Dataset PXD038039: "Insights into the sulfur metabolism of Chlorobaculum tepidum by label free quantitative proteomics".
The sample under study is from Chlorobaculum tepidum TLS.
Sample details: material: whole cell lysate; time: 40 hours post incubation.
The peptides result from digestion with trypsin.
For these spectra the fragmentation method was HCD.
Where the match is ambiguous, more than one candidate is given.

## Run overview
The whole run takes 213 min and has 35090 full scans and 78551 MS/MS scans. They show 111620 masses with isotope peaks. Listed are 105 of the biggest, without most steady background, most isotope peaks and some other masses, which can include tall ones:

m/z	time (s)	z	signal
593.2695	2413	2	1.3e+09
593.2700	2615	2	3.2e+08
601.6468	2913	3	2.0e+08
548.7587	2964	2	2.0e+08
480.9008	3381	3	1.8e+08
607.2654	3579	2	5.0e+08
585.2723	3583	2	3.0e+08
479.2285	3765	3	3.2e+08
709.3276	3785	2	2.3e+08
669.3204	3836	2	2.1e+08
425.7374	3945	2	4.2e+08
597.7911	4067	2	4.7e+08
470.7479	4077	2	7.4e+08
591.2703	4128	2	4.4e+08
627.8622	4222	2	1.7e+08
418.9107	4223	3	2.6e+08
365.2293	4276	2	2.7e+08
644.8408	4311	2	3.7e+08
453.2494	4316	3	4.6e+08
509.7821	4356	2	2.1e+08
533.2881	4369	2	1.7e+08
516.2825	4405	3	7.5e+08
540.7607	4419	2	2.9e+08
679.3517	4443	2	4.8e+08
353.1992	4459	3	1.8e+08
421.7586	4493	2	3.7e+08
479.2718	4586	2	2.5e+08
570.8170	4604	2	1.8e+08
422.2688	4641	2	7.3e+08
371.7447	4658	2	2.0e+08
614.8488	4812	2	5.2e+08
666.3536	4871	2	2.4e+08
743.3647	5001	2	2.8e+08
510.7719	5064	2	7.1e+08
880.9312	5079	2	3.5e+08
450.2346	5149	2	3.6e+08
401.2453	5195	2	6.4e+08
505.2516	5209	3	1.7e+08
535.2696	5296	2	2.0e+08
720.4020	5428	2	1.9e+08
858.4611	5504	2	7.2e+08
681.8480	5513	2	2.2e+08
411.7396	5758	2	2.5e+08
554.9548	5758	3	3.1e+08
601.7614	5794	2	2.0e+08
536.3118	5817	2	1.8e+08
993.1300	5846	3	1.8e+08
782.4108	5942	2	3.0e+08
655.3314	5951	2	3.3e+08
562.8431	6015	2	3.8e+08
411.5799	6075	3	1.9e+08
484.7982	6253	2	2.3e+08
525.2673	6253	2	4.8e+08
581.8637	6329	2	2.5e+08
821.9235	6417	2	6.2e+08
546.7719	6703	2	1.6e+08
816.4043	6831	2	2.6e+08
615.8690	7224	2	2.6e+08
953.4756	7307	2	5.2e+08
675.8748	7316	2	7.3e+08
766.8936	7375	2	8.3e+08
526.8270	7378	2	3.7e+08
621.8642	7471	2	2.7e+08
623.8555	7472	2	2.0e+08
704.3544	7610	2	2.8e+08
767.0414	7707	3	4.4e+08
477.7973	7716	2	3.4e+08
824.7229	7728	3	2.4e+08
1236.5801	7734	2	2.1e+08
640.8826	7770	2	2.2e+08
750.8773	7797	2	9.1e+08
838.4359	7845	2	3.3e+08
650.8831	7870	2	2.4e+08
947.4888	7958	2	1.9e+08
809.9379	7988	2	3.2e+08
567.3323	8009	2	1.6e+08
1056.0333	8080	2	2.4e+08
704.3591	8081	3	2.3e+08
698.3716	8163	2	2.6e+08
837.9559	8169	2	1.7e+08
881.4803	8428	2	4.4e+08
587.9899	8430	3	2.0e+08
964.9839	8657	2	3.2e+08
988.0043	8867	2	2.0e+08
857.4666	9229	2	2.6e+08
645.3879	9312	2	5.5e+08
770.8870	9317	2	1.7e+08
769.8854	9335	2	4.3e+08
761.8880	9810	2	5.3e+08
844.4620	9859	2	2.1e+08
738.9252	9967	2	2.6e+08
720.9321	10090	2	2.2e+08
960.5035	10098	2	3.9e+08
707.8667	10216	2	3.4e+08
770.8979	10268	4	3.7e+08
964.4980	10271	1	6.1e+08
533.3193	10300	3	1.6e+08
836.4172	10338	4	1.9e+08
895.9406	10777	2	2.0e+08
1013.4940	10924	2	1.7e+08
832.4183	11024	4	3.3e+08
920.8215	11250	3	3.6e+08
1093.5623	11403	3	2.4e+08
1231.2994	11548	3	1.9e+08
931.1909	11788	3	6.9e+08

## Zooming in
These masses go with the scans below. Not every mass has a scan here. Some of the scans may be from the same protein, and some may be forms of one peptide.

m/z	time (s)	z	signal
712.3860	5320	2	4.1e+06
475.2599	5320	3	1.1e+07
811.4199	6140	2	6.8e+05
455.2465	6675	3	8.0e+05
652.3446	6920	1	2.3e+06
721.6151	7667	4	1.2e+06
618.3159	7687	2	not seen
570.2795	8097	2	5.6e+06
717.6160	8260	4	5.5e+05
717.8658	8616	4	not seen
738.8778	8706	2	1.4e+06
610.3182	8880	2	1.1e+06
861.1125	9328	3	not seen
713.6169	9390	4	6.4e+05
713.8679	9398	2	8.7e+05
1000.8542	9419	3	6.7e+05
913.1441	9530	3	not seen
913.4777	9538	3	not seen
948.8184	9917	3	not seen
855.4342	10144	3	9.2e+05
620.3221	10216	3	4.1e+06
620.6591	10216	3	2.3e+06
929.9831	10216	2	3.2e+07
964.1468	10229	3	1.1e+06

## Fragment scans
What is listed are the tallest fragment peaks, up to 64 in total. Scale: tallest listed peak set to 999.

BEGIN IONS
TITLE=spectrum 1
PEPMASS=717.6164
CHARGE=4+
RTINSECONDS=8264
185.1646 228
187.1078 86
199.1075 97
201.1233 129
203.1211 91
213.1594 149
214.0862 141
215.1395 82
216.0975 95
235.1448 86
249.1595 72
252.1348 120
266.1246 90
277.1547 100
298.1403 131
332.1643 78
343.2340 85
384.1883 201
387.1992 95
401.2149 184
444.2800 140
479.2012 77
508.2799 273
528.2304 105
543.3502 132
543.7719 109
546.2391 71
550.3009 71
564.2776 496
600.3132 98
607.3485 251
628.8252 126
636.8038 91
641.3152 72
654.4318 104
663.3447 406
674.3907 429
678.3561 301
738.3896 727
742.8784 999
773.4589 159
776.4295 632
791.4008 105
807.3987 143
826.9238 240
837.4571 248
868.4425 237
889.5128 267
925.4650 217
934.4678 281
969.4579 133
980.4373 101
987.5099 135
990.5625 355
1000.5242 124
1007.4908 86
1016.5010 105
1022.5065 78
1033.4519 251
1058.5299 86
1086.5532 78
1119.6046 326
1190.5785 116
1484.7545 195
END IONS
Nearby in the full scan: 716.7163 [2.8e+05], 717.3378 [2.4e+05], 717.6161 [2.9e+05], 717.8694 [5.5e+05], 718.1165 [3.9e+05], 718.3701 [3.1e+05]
Shortlist:
1) VIAEHQPSSHLGLDPATNYVMVTM(ox)LK 99%
From: Penicillin-binding protein 1 (ponA, Q8KFZ4)
Annotation: a2 (185.1646), int. VT (201.1233), b2 (213.1594), int. TN (216.0975), int. HQ (266.1246), int. MVT (332.1643), y3-CH4SO (343.2340), int. PATN (384.1883), y4-CH4SO (444.2800), int. MVTM(ox) (479.2012), y4 (508.2799), y5-CH4SO (543.3502), b10^2 (543.7719), b5 (550.3009), b11^2 (600.3132), y5 (607.3485), b12^2 (628.8252), y6-CH4SO (674.3907), b6 (678.3561), y6 (738.3896), b14^2 (742.8784), y7-CH4SO (773.4589), b15^2 (791.4008), b16^2 (826.9238), y7 (837.4571), b17-H2O^2 (868.4425), b18-H2O^2 (925.4650), b18^2 (934.4678), y8 (1000.5242), b19-NH3^2 (1007.4908), b14 (1484.7545)
Probably mixed in: DSIETLLVYPER, 2+, precursor 717.88. Ions: y3 (401.2149), b5 (546.2391), y4 (564.2776), y5 (663.3447), y6 (776.4295), y7 (889.5128), y8 (990.5625), y9 (1119.6046)

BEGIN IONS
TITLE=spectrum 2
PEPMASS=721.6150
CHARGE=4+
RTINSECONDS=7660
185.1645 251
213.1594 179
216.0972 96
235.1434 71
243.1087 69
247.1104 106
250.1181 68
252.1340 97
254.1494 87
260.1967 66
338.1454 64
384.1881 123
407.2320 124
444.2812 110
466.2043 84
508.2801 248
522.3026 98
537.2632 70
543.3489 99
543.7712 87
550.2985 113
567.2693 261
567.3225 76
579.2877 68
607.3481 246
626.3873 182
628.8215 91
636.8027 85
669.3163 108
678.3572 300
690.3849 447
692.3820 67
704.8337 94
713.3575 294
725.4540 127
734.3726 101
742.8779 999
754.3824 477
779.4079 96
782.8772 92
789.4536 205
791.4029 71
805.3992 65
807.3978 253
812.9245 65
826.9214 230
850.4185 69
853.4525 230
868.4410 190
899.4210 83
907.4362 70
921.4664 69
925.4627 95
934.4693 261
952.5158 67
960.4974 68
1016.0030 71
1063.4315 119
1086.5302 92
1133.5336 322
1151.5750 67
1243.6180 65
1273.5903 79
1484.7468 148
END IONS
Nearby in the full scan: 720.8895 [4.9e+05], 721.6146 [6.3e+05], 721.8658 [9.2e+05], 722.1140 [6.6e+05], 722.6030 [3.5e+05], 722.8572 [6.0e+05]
Relative to scan 1, this peptide measures about 15.99 Da heavier. The peaks in common include that scan's b12^2, b14, b14^2, b15^2, b16^2, b18^2, y4 and y5. Shifted by that mass: scan 1's y6 to 754.3824, y7 to 853.4525.
Shortlist:
1) VIAEHQPSSHLGLDPATNYVM(ox)VTM(ox)LK 99%
From: Penicillin-binding protein 1 (ponA, Q8KFZ4)
Annotation: a2 (185.1645), b2 (213.1594), int. TN (216.0972), int. VM(ox) (247.1104), y2 (260.1967), int. AEH (338.1454), int. PATN (384.1881), y3 (407.2320), y4-CH4SO (444.2812), int. AEHQ (466.2043), y4 (508.2801), a5 (522.3026), y5-CH4SO (543.3489), b10^2 (543.7712), b5 (550.2985), int. PSSHLG (579.2877), y5 (607.3481), b12^2 (628.8215), b6 (678.3572), y6-CH4SO (690.3849), b14^2 (742.8779), y6 (754.3824), y7-CH4SO (789.4536), b15^2 (791.4029), y14-H2O^2 (805.3992), b16^2 (826.9214), y7 (853.4525), b17-H2O^2 (868.4410), b18-H2O^2 (925.4627), b18^2 (934.4693), y8-CH4SO (952.5158), b19^2 (1016.0030), b10 (1086.5302), b14 (1484.7468)

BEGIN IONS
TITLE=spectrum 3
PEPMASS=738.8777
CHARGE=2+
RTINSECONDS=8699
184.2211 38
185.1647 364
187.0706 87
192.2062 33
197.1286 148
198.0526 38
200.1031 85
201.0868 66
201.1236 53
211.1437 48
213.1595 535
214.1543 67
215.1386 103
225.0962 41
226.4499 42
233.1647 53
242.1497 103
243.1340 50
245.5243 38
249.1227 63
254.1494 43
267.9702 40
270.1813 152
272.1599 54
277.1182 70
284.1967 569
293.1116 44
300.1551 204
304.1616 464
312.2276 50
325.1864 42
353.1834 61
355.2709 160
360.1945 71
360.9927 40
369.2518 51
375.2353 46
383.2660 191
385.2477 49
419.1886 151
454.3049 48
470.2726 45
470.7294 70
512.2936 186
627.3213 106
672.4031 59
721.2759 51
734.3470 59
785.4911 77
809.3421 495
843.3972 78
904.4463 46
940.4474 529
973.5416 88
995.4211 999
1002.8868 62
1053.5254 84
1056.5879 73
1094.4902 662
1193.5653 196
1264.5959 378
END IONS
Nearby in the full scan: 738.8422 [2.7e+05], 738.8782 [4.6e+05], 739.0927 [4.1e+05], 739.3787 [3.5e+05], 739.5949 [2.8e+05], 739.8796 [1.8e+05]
Shortlist:
1) LVAVVWAGFDDER 99%
From: Penicillin-binding protein 1 (ponA, Q8KFZ4)
Annotation: a2 (185.1647), b2 (213.1595), int. VAV (270.1813), b3 (284.1967), y2 (304.1616), a4 (355.2709), int. VAVV (369.2518), b4 (383.2660), y3 (419.1886), y6-NH3 (721.2759), y7 (809.3421), y8 (995.4211), y9 (1094.4902), y10 (1193.5653), y11 (1264.5959)
Probably mixed in: LGELFEETDRTWM(ox)AGM(ox)LPTDDHLSR, 4+, precursor 738.84. Ions: b3 (300.1551), y3 (375.2353), y4 (512.2936), y5 (627.3213), y7 (843.3972), y8 (940.4474), y9 (1053.5254)

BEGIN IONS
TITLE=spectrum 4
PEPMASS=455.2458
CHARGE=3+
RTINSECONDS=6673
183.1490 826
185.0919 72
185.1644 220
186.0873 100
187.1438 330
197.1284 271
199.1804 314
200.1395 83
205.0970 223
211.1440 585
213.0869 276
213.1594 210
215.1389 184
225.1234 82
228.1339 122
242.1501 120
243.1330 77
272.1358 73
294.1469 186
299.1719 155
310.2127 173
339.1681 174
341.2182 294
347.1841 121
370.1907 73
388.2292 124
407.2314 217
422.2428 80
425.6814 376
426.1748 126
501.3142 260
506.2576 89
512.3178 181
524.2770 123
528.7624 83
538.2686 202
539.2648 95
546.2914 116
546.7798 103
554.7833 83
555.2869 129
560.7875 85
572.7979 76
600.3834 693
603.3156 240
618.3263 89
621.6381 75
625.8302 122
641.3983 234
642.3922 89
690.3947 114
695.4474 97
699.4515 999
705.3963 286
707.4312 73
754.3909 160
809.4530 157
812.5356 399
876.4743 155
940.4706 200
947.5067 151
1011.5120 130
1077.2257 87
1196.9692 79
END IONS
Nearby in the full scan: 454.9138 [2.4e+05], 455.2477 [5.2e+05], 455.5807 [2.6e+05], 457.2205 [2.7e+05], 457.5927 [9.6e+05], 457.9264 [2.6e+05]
Shortlist:
1) AALPAWANFM(ox)KK 90%
From: Penicillin-binding protein 1 (ponA, Q8KFZ4)
Annotation: y9^3 (370.1907), y3 (422.2428), y8^2 (506.2576), y9^2 (554.7833), y6-CH4SO (690.3947), y6 (754.3909), y7-CH4SO (876.4743), y7 (940.4706), y8-CH4SO (947.5067), y8 (1011.5120)

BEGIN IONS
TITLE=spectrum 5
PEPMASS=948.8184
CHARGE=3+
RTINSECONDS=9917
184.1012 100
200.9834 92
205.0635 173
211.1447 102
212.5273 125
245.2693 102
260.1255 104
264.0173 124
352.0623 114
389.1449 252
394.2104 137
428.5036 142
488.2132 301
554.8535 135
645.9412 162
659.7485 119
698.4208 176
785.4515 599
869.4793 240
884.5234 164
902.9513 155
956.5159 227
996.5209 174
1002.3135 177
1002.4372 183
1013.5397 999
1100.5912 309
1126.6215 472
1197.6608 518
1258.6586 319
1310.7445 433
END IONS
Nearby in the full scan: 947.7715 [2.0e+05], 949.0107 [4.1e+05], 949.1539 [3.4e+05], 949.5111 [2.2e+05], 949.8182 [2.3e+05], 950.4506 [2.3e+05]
Shortlist:
1) M(ox)GITSPM(ox)QPNLSIALGTSEVSPLELAR 60%
2) none of these 40%
From: Penicillin-binding protein 1 (ponA, Q8KFZ4), if the peptide is right
Annotation: b2 (205.0635), b5-H2O (488.2132), y6 (698.4208), y7 (785.4515), y17-H2O^2 (869.4793), y8 (884.5234), y9-NH3 (996.5209), y10 (1100.5912), y12 (1258.6586)

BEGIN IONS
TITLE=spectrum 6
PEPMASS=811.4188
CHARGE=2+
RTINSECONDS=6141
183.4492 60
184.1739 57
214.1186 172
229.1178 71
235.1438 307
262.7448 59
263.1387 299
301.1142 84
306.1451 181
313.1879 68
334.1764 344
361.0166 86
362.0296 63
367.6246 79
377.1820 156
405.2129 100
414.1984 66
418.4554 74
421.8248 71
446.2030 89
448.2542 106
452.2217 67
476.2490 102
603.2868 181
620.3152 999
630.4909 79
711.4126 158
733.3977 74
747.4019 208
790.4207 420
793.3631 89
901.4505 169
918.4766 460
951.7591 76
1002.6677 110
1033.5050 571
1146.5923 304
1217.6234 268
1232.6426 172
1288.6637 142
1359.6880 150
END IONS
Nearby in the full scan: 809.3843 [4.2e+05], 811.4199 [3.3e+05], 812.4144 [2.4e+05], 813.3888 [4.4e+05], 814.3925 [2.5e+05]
Shortlist:
1) VYAAAIDQGIPANYR 99%
From: Penicillin-binding protein 1 (ponA, Q8KFZ4)
Annotation: int. AAA (214.1186), int. ID (229.1178), a2 (235.1438), b2 (263.1387), int. DQG (301.1142), int. YAA (306.1451), b3 (334.1764), int. YAAA (377.1820), b4 (405.2129), int. IDQG (414.1984), int. PANY (446.2030), a5 (448.2542), y3 (452.2217), b5 (476.2490), y5-NH3 (603.2868), y5 (620.3152), y6 (733.3977), y7 (790.4207), y8-NH3 (901.4505), y8 (918.4766), y9 (1033.5050), y10 (1146.5923), y11 (1217.6234), y12 (1288.6637), y13 (1359.6880)

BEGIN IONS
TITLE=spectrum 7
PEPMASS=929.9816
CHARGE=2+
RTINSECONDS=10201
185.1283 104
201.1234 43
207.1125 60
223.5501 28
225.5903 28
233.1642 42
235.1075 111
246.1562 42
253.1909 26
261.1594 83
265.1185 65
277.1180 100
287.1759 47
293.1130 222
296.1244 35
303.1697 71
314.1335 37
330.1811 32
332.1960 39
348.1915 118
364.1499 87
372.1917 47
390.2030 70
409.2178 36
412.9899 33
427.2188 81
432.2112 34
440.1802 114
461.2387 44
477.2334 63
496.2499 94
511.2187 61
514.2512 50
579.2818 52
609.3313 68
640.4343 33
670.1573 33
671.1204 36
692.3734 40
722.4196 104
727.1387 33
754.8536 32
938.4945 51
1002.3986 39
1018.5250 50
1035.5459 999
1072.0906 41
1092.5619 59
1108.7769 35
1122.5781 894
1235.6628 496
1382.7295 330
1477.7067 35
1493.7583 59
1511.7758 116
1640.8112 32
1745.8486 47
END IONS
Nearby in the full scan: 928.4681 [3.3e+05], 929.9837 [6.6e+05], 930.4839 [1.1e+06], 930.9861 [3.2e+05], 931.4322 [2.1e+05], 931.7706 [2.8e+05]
Shortlist:
1) LAYEFLSPSEIISYAR 99%
From: Penicillin-binding protein 1 (ponA, Q8KFZ4)
Annotation: b2 (185.1283), int. LS (201.1234), int. AY-CO (207.1125), int. FL-CO (233.1642), int. AY (235.1075), y2 (246.1562), int. FL (261.1594), int. YE-CO (265.1185), int. EF (277.1180), int. YE (293.1130), int. PSE-H2O (296.1244), int. PSE (314.1335), b3-H2O (330.1811), b3 (348.1915), int. AYE (364.1499), int. EFL-H2O (372.1917), int. EFL (390.2030), y3 (409.2178), int. PSEI (427.2188), int. YEF (440.1802), y8-NH3^2 (461.2387), b4 (477.2334), y4 (496.2499), int. AYEF (511.2187), y5 (609.3313), y6 (722.4196), y8 (938.4945), y9-NH3 (1018.5250), y9 (1035.5459), y10 (1122.5781), y11 (1235.6628), y12 (1382.7295), y13-H2O (1493.7583), y13 (1511.7758)

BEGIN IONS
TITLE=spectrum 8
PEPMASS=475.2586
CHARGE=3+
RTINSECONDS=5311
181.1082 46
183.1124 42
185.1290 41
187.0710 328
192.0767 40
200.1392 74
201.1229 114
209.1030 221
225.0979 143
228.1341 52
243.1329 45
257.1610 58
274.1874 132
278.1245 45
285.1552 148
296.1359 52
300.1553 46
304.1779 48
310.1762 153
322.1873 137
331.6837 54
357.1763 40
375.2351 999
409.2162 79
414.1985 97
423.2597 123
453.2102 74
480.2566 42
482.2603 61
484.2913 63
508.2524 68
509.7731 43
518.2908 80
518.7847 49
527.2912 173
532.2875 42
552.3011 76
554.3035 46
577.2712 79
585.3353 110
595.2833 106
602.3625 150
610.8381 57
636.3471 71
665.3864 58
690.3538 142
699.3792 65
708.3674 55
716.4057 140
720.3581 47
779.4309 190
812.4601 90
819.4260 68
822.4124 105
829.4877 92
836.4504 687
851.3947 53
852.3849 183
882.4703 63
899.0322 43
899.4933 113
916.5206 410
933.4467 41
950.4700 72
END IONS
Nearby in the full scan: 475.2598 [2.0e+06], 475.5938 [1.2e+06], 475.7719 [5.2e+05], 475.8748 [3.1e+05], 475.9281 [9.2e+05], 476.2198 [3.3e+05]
Shortlist:
1) DALAHSLNQVTVR 99%
From: Penicillin-binding protein 1 (ponA, Q8KFZ4)
Annotation: int. AH-CO (181.1082), int. SL-H2O (183.1124), int. AL (185.1290), b2 (187.0710), int. LN-CO (200.1392), int. SL (201.1229), int. AH (209.1030), int. HS (225.0979), int. LN (228.1341), y2-NH3 (257.1610), y2 (274.1874), int. AHS-H2O (278.1245), int. AHS (296.1359), b3 (300.1553), int. LAH (322.1873), y3 (375.2351), int. LAHS (409.2162), a5 (480.2566), b5 (508.2524), y9-H2O^2 (518.2908), y9-NH3^2 (518.7847), y9^2 (527.2912), y10-NH3^2 (554.3035), b6-H2O (577.2712), y5-NH3 (585.3353), b6 (595.2833), y5 (602.3625), y11-NH3^2 (610.8381), b7-H2O (690.3538), y6-NH3 (699.3792), b7 (708.3674), y6 (716.4057), y7-NH3 (812.4601), b8 (822.4124), y7 (829.4877), y8-NH3 (899.4933), y8 (916.5206), b9-NH3 (933.4467), b9 (950.4700)

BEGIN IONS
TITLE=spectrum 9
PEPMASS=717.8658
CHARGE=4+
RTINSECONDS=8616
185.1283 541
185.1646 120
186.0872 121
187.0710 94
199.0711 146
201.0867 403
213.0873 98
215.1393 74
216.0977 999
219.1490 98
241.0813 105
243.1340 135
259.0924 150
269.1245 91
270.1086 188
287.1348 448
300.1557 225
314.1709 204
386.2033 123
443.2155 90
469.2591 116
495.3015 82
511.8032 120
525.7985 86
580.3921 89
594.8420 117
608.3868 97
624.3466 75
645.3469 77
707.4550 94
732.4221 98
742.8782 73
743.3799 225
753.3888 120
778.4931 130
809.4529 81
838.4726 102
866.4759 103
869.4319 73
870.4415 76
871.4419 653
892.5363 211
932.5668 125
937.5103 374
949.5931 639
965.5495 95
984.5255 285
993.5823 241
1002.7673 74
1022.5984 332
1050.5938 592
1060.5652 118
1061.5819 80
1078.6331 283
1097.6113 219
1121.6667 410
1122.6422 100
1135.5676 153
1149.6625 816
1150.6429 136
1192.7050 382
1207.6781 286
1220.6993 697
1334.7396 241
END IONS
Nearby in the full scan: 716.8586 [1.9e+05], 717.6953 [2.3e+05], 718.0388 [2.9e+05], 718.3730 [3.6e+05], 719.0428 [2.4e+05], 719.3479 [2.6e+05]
Shortlist: unknown

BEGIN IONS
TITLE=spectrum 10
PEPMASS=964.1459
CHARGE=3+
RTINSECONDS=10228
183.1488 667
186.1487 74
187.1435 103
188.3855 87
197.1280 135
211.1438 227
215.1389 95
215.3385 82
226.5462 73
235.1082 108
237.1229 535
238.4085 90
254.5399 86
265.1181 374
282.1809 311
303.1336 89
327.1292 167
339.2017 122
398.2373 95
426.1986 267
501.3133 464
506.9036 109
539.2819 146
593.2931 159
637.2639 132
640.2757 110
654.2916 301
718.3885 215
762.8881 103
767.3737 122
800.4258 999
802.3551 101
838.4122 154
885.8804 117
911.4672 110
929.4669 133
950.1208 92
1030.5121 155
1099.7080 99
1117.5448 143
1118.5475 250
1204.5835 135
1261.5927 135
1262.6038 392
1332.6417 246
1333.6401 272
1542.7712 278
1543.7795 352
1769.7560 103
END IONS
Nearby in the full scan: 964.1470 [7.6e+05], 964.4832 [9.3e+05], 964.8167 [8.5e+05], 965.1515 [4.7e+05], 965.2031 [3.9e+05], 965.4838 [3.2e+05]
Shortlist:
1) TYFPMPDNVIAVPIAGSSTEPSDVLNR 90%
From: Penicillin-binding protein 1 (ponA, Q8KFZ4)
Annotation: a2 (237.1229), b2 (265.1181), int. PIA (282.1809), int. PDN (327.1292), int. PIAG (339.2017), int. NVIA (398.2373), int. PDNV (426.1986), y4 (501.3133), int. PDNVI (539.2819), b5 (640.2757), int. PMPDNV (654.2916), y15-H2O^2 (762.8881), y7 (800.4258), y8-H2O (911.4672), y8 (929.4669), y9 (1030.5121), y10 (1117.5448), y11 (1204.5835), y12 (1261.5927), y13 (1332.6417), y13 M+1 (1333.6401), y15 (1542.7712), y15 M+1 (1543.7795)

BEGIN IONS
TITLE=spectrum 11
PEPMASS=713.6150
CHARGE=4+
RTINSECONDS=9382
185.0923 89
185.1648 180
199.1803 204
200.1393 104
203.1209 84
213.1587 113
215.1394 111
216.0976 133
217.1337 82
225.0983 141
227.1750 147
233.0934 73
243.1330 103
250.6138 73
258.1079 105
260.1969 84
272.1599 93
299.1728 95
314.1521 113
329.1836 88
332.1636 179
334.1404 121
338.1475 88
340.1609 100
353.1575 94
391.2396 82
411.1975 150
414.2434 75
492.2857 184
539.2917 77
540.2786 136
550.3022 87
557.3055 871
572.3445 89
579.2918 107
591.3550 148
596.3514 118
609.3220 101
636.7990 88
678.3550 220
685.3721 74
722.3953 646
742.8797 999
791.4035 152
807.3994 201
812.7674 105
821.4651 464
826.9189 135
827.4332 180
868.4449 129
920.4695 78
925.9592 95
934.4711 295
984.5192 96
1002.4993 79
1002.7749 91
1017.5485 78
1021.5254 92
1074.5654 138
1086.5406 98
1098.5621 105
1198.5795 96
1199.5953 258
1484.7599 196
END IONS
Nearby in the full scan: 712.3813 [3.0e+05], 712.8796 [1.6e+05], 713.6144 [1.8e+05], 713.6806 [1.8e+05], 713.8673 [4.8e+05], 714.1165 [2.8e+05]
Relative to scan 1, this peptide measures about 16.01 Da lighter. The peaks in common include that scan's b2, b5, b6, b14, b14^2, b15^2, b16^2 and b18^2. Moved by the same mass: that scan's y4 to 492.2857, y5 to 591.3550, y6 to 722.3953, y7 to 821.4651, y8 to 984.5192.
Shortlist:
1) VIAEHQPSSHLGLDPATNYVMVTMLK 99%
From: Penicillin-binding protein 1 (ponA, Q8KFZ4)
Annotation: int. PS (185.0923), a2 (185.1648), b2 (213.1587), int. TN (216.0976), int. SH (225.0983), y2 (260.1969), int. MVT-H2O (314.1521), int. MVT (332.1636), int. AEH (338.1475), y3 (391.2396), y4 (492.2857), b5 (550.3022), int. PSSHLG (579.2918), y5 (591.3550), b6 (678.3550), b13^2 (685.3721), y6 (722.3953), b14^2 (742.8797), b15^2 (791.4035), y7 (821.4651), b16^2 (826.9189), b17-H2O^2 (868.4449), b18-NH3^2 (925.9592), b18^2 (934.4711), y8 (984.5192), b10 (1086.5406), y9 (1098.5621), b11 (1199.5953), b14 (1484.7599)

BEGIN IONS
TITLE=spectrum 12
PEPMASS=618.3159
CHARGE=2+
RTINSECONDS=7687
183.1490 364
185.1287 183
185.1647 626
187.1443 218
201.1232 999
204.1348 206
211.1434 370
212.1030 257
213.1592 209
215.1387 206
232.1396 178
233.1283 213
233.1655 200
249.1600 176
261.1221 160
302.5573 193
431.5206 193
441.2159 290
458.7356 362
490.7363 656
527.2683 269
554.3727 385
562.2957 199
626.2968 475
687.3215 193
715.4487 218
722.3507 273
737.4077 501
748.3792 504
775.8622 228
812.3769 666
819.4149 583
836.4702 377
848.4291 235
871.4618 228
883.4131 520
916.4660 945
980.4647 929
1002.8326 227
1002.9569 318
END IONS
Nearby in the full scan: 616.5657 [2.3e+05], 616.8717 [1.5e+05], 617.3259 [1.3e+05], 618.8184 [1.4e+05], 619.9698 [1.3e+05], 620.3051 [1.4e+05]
Compared with scan 4, this peptide measures about 128.10 Da lighter. Moved by the same mass, divided by the ion's charge: that scan's y6 to 626.2968 (y5 here), y7 to 812.3769 (y6 here), y8 to 883.4131 (y7 here), y9^2 to 490.7363 (y8^2 here).
Shortlist:
1) AALPAWANFM(ox)K 99%
From: Penicillin-binding protein 1 (ponA, Q8KFZ4)
Annotation: y3 (441.2159), y8-CH4SO^2 (458.7356), y8^2 (490.7363), y5-CH4SO (562.2957), y5 (626.2968), int. PAWANF (687.3215), y6-CH4SO (748.3792), y6 (812.3769), y7-CH4SO (819.4149), y7 (883.4131), y8-CH4SO (916.4660), y8 (980.4647)

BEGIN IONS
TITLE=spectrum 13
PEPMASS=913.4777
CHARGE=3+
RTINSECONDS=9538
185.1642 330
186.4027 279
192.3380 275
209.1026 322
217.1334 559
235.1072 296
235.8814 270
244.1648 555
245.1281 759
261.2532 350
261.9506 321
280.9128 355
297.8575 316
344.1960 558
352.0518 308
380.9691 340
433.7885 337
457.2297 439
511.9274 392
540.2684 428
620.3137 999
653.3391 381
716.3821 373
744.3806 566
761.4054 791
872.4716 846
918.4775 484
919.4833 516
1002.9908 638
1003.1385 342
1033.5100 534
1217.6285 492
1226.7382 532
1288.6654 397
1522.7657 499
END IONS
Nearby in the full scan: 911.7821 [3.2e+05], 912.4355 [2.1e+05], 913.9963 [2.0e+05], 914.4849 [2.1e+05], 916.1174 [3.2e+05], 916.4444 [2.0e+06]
Shortlist:
1) RQPGSAFKPFVYAAAIDQGIPANYR selected as M+1 90%
From: Penicillin-binding protein 1 (ponA, Q8KFZ4)
Annotation: int. PFV (344.1960), y5 (620.3137), y6-NH3 (716.3821), b7 (744.3806), b8 (872.4716), y8 (918.4775), y8 M+1 (919.4833), y9 (1033.5100), y11 (1217.6285), y12 (1288.6654), y14 (1522.7657)

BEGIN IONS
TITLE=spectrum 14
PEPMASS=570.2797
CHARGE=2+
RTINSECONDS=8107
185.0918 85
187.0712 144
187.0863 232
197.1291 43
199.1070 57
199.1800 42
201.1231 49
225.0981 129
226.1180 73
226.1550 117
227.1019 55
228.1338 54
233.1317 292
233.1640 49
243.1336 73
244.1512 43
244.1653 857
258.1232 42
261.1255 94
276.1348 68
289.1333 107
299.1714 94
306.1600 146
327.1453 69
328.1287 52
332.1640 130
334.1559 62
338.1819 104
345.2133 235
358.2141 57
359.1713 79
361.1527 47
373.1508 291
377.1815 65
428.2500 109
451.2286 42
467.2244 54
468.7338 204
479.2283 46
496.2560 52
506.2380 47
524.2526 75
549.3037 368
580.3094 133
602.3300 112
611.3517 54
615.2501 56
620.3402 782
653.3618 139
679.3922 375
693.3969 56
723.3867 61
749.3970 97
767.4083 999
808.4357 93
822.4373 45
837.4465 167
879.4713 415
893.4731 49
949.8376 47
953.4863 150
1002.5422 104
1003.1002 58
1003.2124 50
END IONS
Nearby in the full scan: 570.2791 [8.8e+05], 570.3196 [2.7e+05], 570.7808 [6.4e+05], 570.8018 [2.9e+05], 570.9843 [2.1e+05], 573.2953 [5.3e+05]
Shortlist:
1) DAWFAGFTPK 99%
From: Penicillin-binding protein 1 (ponA, Q8KFZ4)
Annotation: b2 (187.0712), int. TP (199.1070), y2-H2O (226.1550), y2 (244.1653), int. AW (258.1232), int. FAG (276.1348), int. WF-CO (306.1600), int. WF (334.1559), y3 (345.2133), b3 (373.1508), int. AGFT (377.1815), y8-NH3^2 (468.7338), y5 (549.3037), y6-H2O (602.3300), y6 (620.3402), y7-H2O (749.3970), y7 (767.4083), y8 (953.4863)

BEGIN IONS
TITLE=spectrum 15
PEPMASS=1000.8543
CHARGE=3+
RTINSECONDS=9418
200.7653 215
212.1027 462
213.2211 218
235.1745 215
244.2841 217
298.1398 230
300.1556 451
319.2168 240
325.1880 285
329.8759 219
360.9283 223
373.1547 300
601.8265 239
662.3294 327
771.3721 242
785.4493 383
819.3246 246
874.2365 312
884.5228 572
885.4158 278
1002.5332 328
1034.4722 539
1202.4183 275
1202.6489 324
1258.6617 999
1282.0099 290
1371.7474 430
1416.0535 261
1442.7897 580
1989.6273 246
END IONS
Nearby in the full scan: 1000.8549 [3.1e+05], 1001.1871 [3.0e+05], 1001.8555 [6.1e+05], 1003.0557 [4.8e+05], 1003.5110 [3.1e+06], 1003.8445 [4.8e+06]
Shortlist:
1) RM(ox)GITSPM(ox)QPNLSIALGTSEVSPLELAR 90%
From: Penicillin-binding protein 1 (ponA, Q8KFZ4)
Annotation: int. PN (212.1027), int. PNL (325.1880), int. PM(ox)Q (373.1547), b6 (662.3294), b14-NH3^2 (771.3721), y7 (785.4493), y8 (884.5228), b9 (1034.4722), y12 (1258.6617), y13 (1371.7474), y14 (1442.7897)

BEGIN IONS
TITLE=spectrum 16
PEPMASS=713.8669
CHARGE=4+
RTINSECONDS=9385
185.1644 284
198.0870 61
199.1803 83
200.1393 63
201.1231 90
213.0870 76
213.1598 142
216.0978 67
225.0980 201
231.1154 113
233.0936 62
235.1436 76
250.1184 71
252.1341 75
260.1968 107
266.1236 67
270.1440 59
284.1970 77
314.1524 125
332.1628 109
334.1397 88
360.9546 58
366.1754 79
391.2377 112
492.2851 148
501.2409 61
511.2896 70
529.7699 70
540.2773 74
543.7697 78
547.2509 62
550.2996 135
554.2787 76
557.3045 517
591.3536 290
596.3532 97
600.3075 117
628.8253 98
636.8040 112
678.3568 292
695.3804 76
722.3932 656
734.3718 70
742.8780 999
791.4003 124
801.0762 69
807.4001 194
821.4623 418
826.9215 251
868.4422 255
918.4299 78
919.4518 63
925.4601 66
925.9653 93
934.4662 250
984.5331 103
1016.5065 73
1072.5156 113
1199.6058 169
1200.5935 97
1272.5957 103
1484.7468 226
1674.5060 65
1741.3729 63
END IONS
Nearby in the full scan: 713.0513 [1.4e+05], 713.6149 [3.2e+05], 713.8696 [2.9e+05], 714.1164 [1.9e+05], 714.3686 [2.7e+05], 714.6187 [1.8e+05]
Shortlist:
1) VIAEHQPSSHLGLDPATNYVMVTMLK selected as M+1 85%
2) VIAEHQPSSHLGLDPATN(deam)YVMVTMLK 15%
The 1 Da shift has two readings: isotope or deamidation.
From: Penicillin-binding protein 1 (ponA, Q8KFZ4)
Annotation (best match): a2 (185.1644), int. TN-H2O (198.0870), int. VT (201.1231), int. DP (213.0870), b2 (213.1598), int. TN (216.0978), int. SH (225.0980), int. VM (231.1154), int. TM (233.0936), int. PAT-H2O (252.1341), y2 (260.1968), int. HQ (266.1236), int. PAT (270.1440), b3 (284.1970), int. MVT-H2O (314.1524), int. MVT (332.1628), y3 (391.2377), y4 (492.2851), b10^2 (543.7697), int. PATNY (547.2509), b5 (550.2996), y5 (591.3536), b11^2 (600.3075), b12^2 (628.8253), b6 (678.3568), y6 (722.3932), b14-NH3^2 (734.3718), b14^2 (742.8780), b15^2 (791.4003), y7 (821.4623), b16^2 (826.9215), b17-H2O^2 (868.4422), b18-H2O^2 (925.4601), b18-H2O^2 M+1 (925.9653), b18^2 (934.4662), y8 (984.5331), b11 (1199.6058), b14 (1484.7468)

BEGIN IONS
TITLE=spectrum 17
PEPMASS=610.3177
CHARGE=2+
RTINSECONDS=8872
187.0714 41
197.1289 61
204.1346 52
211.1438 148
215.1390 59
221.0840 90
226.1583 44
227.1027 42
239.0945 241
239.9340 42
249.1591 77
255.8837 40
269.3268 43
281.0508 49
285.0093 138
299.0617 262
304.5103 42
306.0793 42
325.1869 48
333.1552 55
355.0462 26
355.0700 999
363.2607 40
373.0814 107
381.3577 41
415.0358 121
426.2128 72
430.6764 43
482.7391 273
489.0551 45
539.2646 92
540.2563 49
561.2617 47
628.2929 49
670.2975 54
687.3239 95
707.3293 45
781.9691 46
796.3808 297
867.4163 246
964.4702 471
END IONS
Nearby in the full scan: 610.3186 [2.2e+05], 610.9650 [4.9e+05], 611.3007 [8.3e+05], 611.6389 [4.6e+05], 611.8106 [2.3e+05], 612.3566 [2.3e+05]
Relative to scan 12, the neutral mass is about 16.00 Da lighter. Moved by the same mass, divided by the ion's charge: that scan's y6 to 796.3808, y7 to 867.4163, y8 to 964.4702, y8^2 to 482.7391.
Shortlist:
1) AALPAWANFMK 90%
From: Penicillin-binding protein 1 (ponA, Q8KFZ4)
Annotation: int. ANF (333.1552), int. PAWA (426.2128), y8^2 (482.7391), y4 (539.2646), int. PAWAN (540.2563), int. PAWANF (687.3239), y6 (796.3808), y7 (867.4163), y8 (964.4702)

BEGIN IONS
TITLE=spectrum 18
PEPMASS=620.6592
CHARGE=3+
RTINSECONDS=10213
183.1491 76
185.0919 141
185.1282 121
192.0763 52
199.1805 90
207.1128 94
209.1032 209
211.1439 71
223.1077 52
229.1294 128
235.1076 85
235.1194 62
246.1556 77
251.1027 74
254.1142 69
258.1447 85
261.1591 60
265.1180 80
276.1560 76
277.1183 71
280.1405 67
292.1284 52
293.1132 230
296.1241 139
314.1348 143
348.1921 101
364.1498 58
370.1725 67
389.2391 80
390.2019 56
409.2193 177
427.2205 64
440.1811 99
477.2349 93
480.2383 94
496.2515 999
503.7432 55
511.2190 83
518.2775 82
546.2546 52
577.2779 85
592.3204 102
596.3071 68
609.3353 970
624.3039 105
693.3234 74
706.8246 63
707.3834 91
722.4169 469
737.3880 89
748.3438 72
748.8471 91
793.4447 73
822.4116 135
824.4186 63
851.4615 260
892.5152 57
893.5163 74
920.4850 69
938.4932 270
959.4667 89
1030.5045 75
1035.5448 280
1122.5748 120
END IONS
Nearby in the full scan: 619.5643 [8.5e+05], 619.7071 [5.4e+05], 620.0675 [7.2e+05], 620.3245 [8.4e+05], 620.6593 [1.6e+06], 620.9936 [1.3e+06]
Shortlist:
1) LAYEFLSPSEIISYAR selected as M+1 99%
From: Penicillin-binding protein 1 (ponA, Q8KFZ4)
Annotation: int. SP (185.0919), b2 (185.1282), int. AY-CO (207.1128), int. SY-CO (223.1077), y2-NH3 (229.1294), int. AY (235.1076), y2 (246.1556), int. SY (251.1027), int. FL (261.1591), int. YE-CO (265.1180), int. EF (277.1183), int. YE (293.1132), int. PSE-H2O (296.1241), int. PSE (314.1348), b3 (348.1921), int. AYE (364.1498), int. EFL (390.2019), y3 (409.2193), int. PSEI (427.2205), int. YEF (440.1811), b4 (477.2349), y4 (496.2515), int. AYEF (511.2190), y9^2 (518.2775), a5 (596.3071), y5 (609.3353), b5 (624.3039), y6 (722.4169), b6 (737.3880), b7 (824.4186), y7 (851.4615), y8-H2O (920.4850), y8 (938.4932), y9 (1035.5448), y10 (1122.5748)

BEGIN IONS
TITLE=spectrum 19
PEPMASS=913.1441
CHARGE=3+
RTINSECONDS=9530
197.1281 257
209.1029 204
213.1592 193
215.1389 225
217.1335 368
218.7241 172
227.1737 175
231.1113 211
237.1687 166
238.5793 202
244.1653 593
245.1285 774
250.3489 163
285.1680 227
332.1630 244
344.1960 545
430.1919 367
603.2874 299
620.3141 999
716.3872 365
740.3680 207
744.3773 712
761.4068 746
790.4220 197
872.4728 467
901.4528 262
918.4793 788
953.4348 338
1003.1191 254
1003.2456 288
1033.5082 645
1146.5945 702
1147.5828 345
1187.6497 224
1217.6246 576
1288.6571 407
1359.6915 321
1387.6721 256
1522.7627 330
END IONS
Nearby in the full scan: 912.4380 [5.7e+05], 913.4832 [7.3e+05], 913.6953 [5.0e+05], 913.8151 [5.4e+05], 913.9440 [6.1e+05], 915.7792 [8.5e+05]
Against scan 6, this peptide measures about 1115.59 Da heavier. Recurring here: that scan's y5, y7, y8, y9, y10, y11, y12 and y13.
Shortlist:
1) RQPGSAFKPFVYAAAIDQGIPANYR 99%
From: Penicillin-binding protein 1 (ponA, Q8KFZ4)
Annotation: int. PF-CO (217.1335), int. PF (245.1285), b2 (285.1680), int. PFV (344.1960), y5-NH3 (603.2874), y5 (620.3141), b13-H2O^2 (716.3872), b7 (744.3773), y7 (790.4220), b8 (872.4728), y8-NH3 (901.4528), y8 (918.4793), y9 (1033.5082), y10 (1146.5945), y11 (1217.6246), y12 (1288.6571), y13 (1359.6915), y14 (1522.7627)

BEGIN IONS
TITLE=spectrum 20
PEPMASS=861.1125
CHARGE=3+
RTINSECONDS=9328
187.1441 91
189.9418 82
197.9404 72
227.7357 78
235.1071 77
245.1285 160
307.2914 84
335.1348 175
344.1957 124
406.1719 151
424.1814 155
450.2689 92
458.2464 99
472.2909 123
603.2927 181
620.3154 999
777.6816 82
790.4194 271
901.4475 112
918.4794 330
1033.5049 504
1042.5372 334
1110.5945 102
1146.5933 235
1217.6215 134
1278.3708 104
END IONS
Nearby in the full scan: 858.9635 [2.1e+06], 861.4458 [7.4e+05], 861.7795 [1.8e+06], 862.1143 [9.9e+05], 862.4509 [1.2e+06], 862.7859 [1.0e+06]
Against scan 19, this peptide measures about 156.09 Da lighter. Shared peaks include scan 19's y5, y7, y8, y9, y10 and y11.
Shortlist:
1) QPGSAFKPFVYAAAIDQGIPANYR 90%
From: Penicillin-binding protein 1 (ponA, Q8KFZ4)
Annotation: int. YA (235.1071), int. PF (245.1285), int. PFV (344.1957), b5-NH3 (424.1814), int. KPFV (472.2909), y5-NH3 (603.2927), y5 (620.3154), y7 (790.4194), y8-NH3 (901.4475), y8 (918.4794), y9 (1033.5049), b10-NH3 (1042.5372), y10 (1146.5933), y11 (1217.6215)

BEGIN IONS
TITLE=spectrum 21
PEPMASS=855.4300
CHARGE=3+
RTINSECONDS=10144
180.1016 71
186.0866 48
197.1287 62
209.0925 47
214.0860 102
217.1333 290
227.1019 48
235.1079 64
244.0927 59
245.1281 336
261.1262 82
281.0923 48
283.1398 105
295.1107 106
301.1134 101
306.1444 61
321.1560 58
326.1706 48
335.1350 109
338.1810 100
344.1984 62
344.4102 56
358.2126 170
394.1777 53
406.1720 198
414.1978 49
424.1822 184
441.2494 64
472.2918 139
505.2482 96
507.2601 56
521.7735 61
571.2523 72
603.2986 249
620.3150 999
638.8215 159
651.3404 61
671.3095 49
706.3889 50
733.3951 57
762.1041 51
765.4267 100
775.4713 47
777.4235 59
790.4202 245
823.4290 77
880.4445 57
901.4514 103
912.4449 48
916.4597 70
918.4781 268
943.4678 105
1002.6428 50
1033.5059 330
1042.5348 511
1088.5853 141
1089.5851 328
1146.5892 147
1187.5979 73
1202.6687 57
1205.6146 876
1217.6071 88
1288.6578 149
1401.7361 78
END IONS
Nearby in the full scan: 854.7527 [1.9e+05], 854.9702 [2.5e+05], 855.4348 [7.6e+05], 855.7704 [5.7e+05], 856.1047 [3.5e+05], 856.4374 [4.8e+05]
Relative to scan 20, the neutral mass is about 17.05 Da lighter. Shared peaks include scan 20's y5, y7, y8, y9, y10 and y11.
Shortlist:
1) (pyro)-QPGSAFKPFVYAAAIDQGIPANYR 90%
From: Penicillin-binding protein 1 (ponA, Q8KFZ4)
Annotation: int. QG (186.0866), b2 (209.0925), int. PF-CO (217.1333), int. YA (235.1079), int. DQ (244.0927), int. PF (245.1281), int. PAN (283.1398), int. DQG (301.1134), int. SAF (306.1444), y2-NH3 (321.1560), b4-H2O (335.1350), y2 (338.1810), int. PFV (344.1984), b5-H2O (406.1720), int. IDQG (414.1978), b5 (424.1822), int. KPFV (472.2918), y4-H2O (505.2482), int. PFVY (507.2601), b10^2 (521.7735), b6 (571.2523), b11^2 (603.2986), y5 (620.3150), b12^2 (638.8215), y6 (733.3951), y7 (790.4202), y8-NH3 (901.4514), b18^2 (916.4597), y8 (918.4781), b9 (943.4678), y9 (1033.5059), b10 (1042.5348), y10 (1146.5892), b11-H2O (1187.5979), b11 (1205.6146), y11 (1217.6071), y12 (1288.6578)

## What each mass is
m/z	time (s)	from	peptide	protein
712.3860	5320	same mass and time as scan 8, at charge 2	DALAHSLNQVTVR	ponA
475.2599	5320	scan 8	DALAHSLNQVTVR	ponA
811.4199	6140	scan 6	VYAAAIDQGIPANYR	ponA
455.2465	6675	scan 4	AALPAWANFM(ox)KK	ponA
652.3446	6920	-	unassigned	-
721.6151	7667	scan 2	VIAEHQPSSHLGLDPATNYVM(ox)VTM(ox)LK	ponA
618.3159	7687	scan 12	AALPAWANFM(ox)K	ponA
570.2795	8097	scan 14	DAWFAGFTPK	ponA
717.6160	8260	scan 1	VIAEHQPSSHLGLDPATNYVMVTM(ox)LK	ponA
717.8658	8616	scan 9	unassigned	-
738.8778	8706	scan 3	LVAVVWAGFDDER	ponA
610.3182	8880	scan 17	AALPAWANFMK	ponA
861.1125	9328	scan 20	QPGSAFKPFVYAAAIDQGIPANYR	ponA
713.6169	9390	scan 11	VIAEHQPSSHLGLDPATNYVMVTMLK	ponA
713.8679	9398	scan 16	VIAEHQPSSHLGLDPATNYVMVTMLK selected as M+1	ponA
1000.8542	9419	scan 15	RM(ox)GITSPM(ox)QPNLSIALGTSEVSPLELAR	ponA
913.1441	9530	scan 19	RQPGSAFKPFVYAAAIDQGIPANYR	ponA
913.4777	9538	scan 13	RQPGSAFKPFVYAAAIDQGIPANYR selected as M+1	ponA
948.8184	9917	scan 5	M(ox)GITSPM(ox)QPNLSIALGTSEVSPLELAR (uncertain)	ponA, if the peptide is right
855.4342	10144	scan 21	(pyro)-QPGSAFKPFVYAAAIDQGIPANYR	ponA
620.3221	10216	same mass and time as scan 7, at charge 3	LAYEFLSPSEIISYAR	ponA
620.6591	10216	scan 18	LAYEFLSPSEIISYAR selected as M+1	ponA
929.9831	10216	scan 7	LAYEFLSPSEIISYAR	ponA
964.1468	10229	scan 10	TYFPMPDNVIAVPIAGSSTEPSDVLNR	ponA

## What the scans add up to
- Scans 1, 2, 3, 4, 6, 7, 8, 10, 11, 12, 13, 14, 15, 16, 17, 18, 19, 20 and 21: 12 peptides of Penicillin-binding protein 1 (ponA, Q8KFZ4). These scans cover residues 413-437, 470-526, 553-578, 611-633, 647-658 and 670-696 of its 763 residues. Scan 5 may belong here too.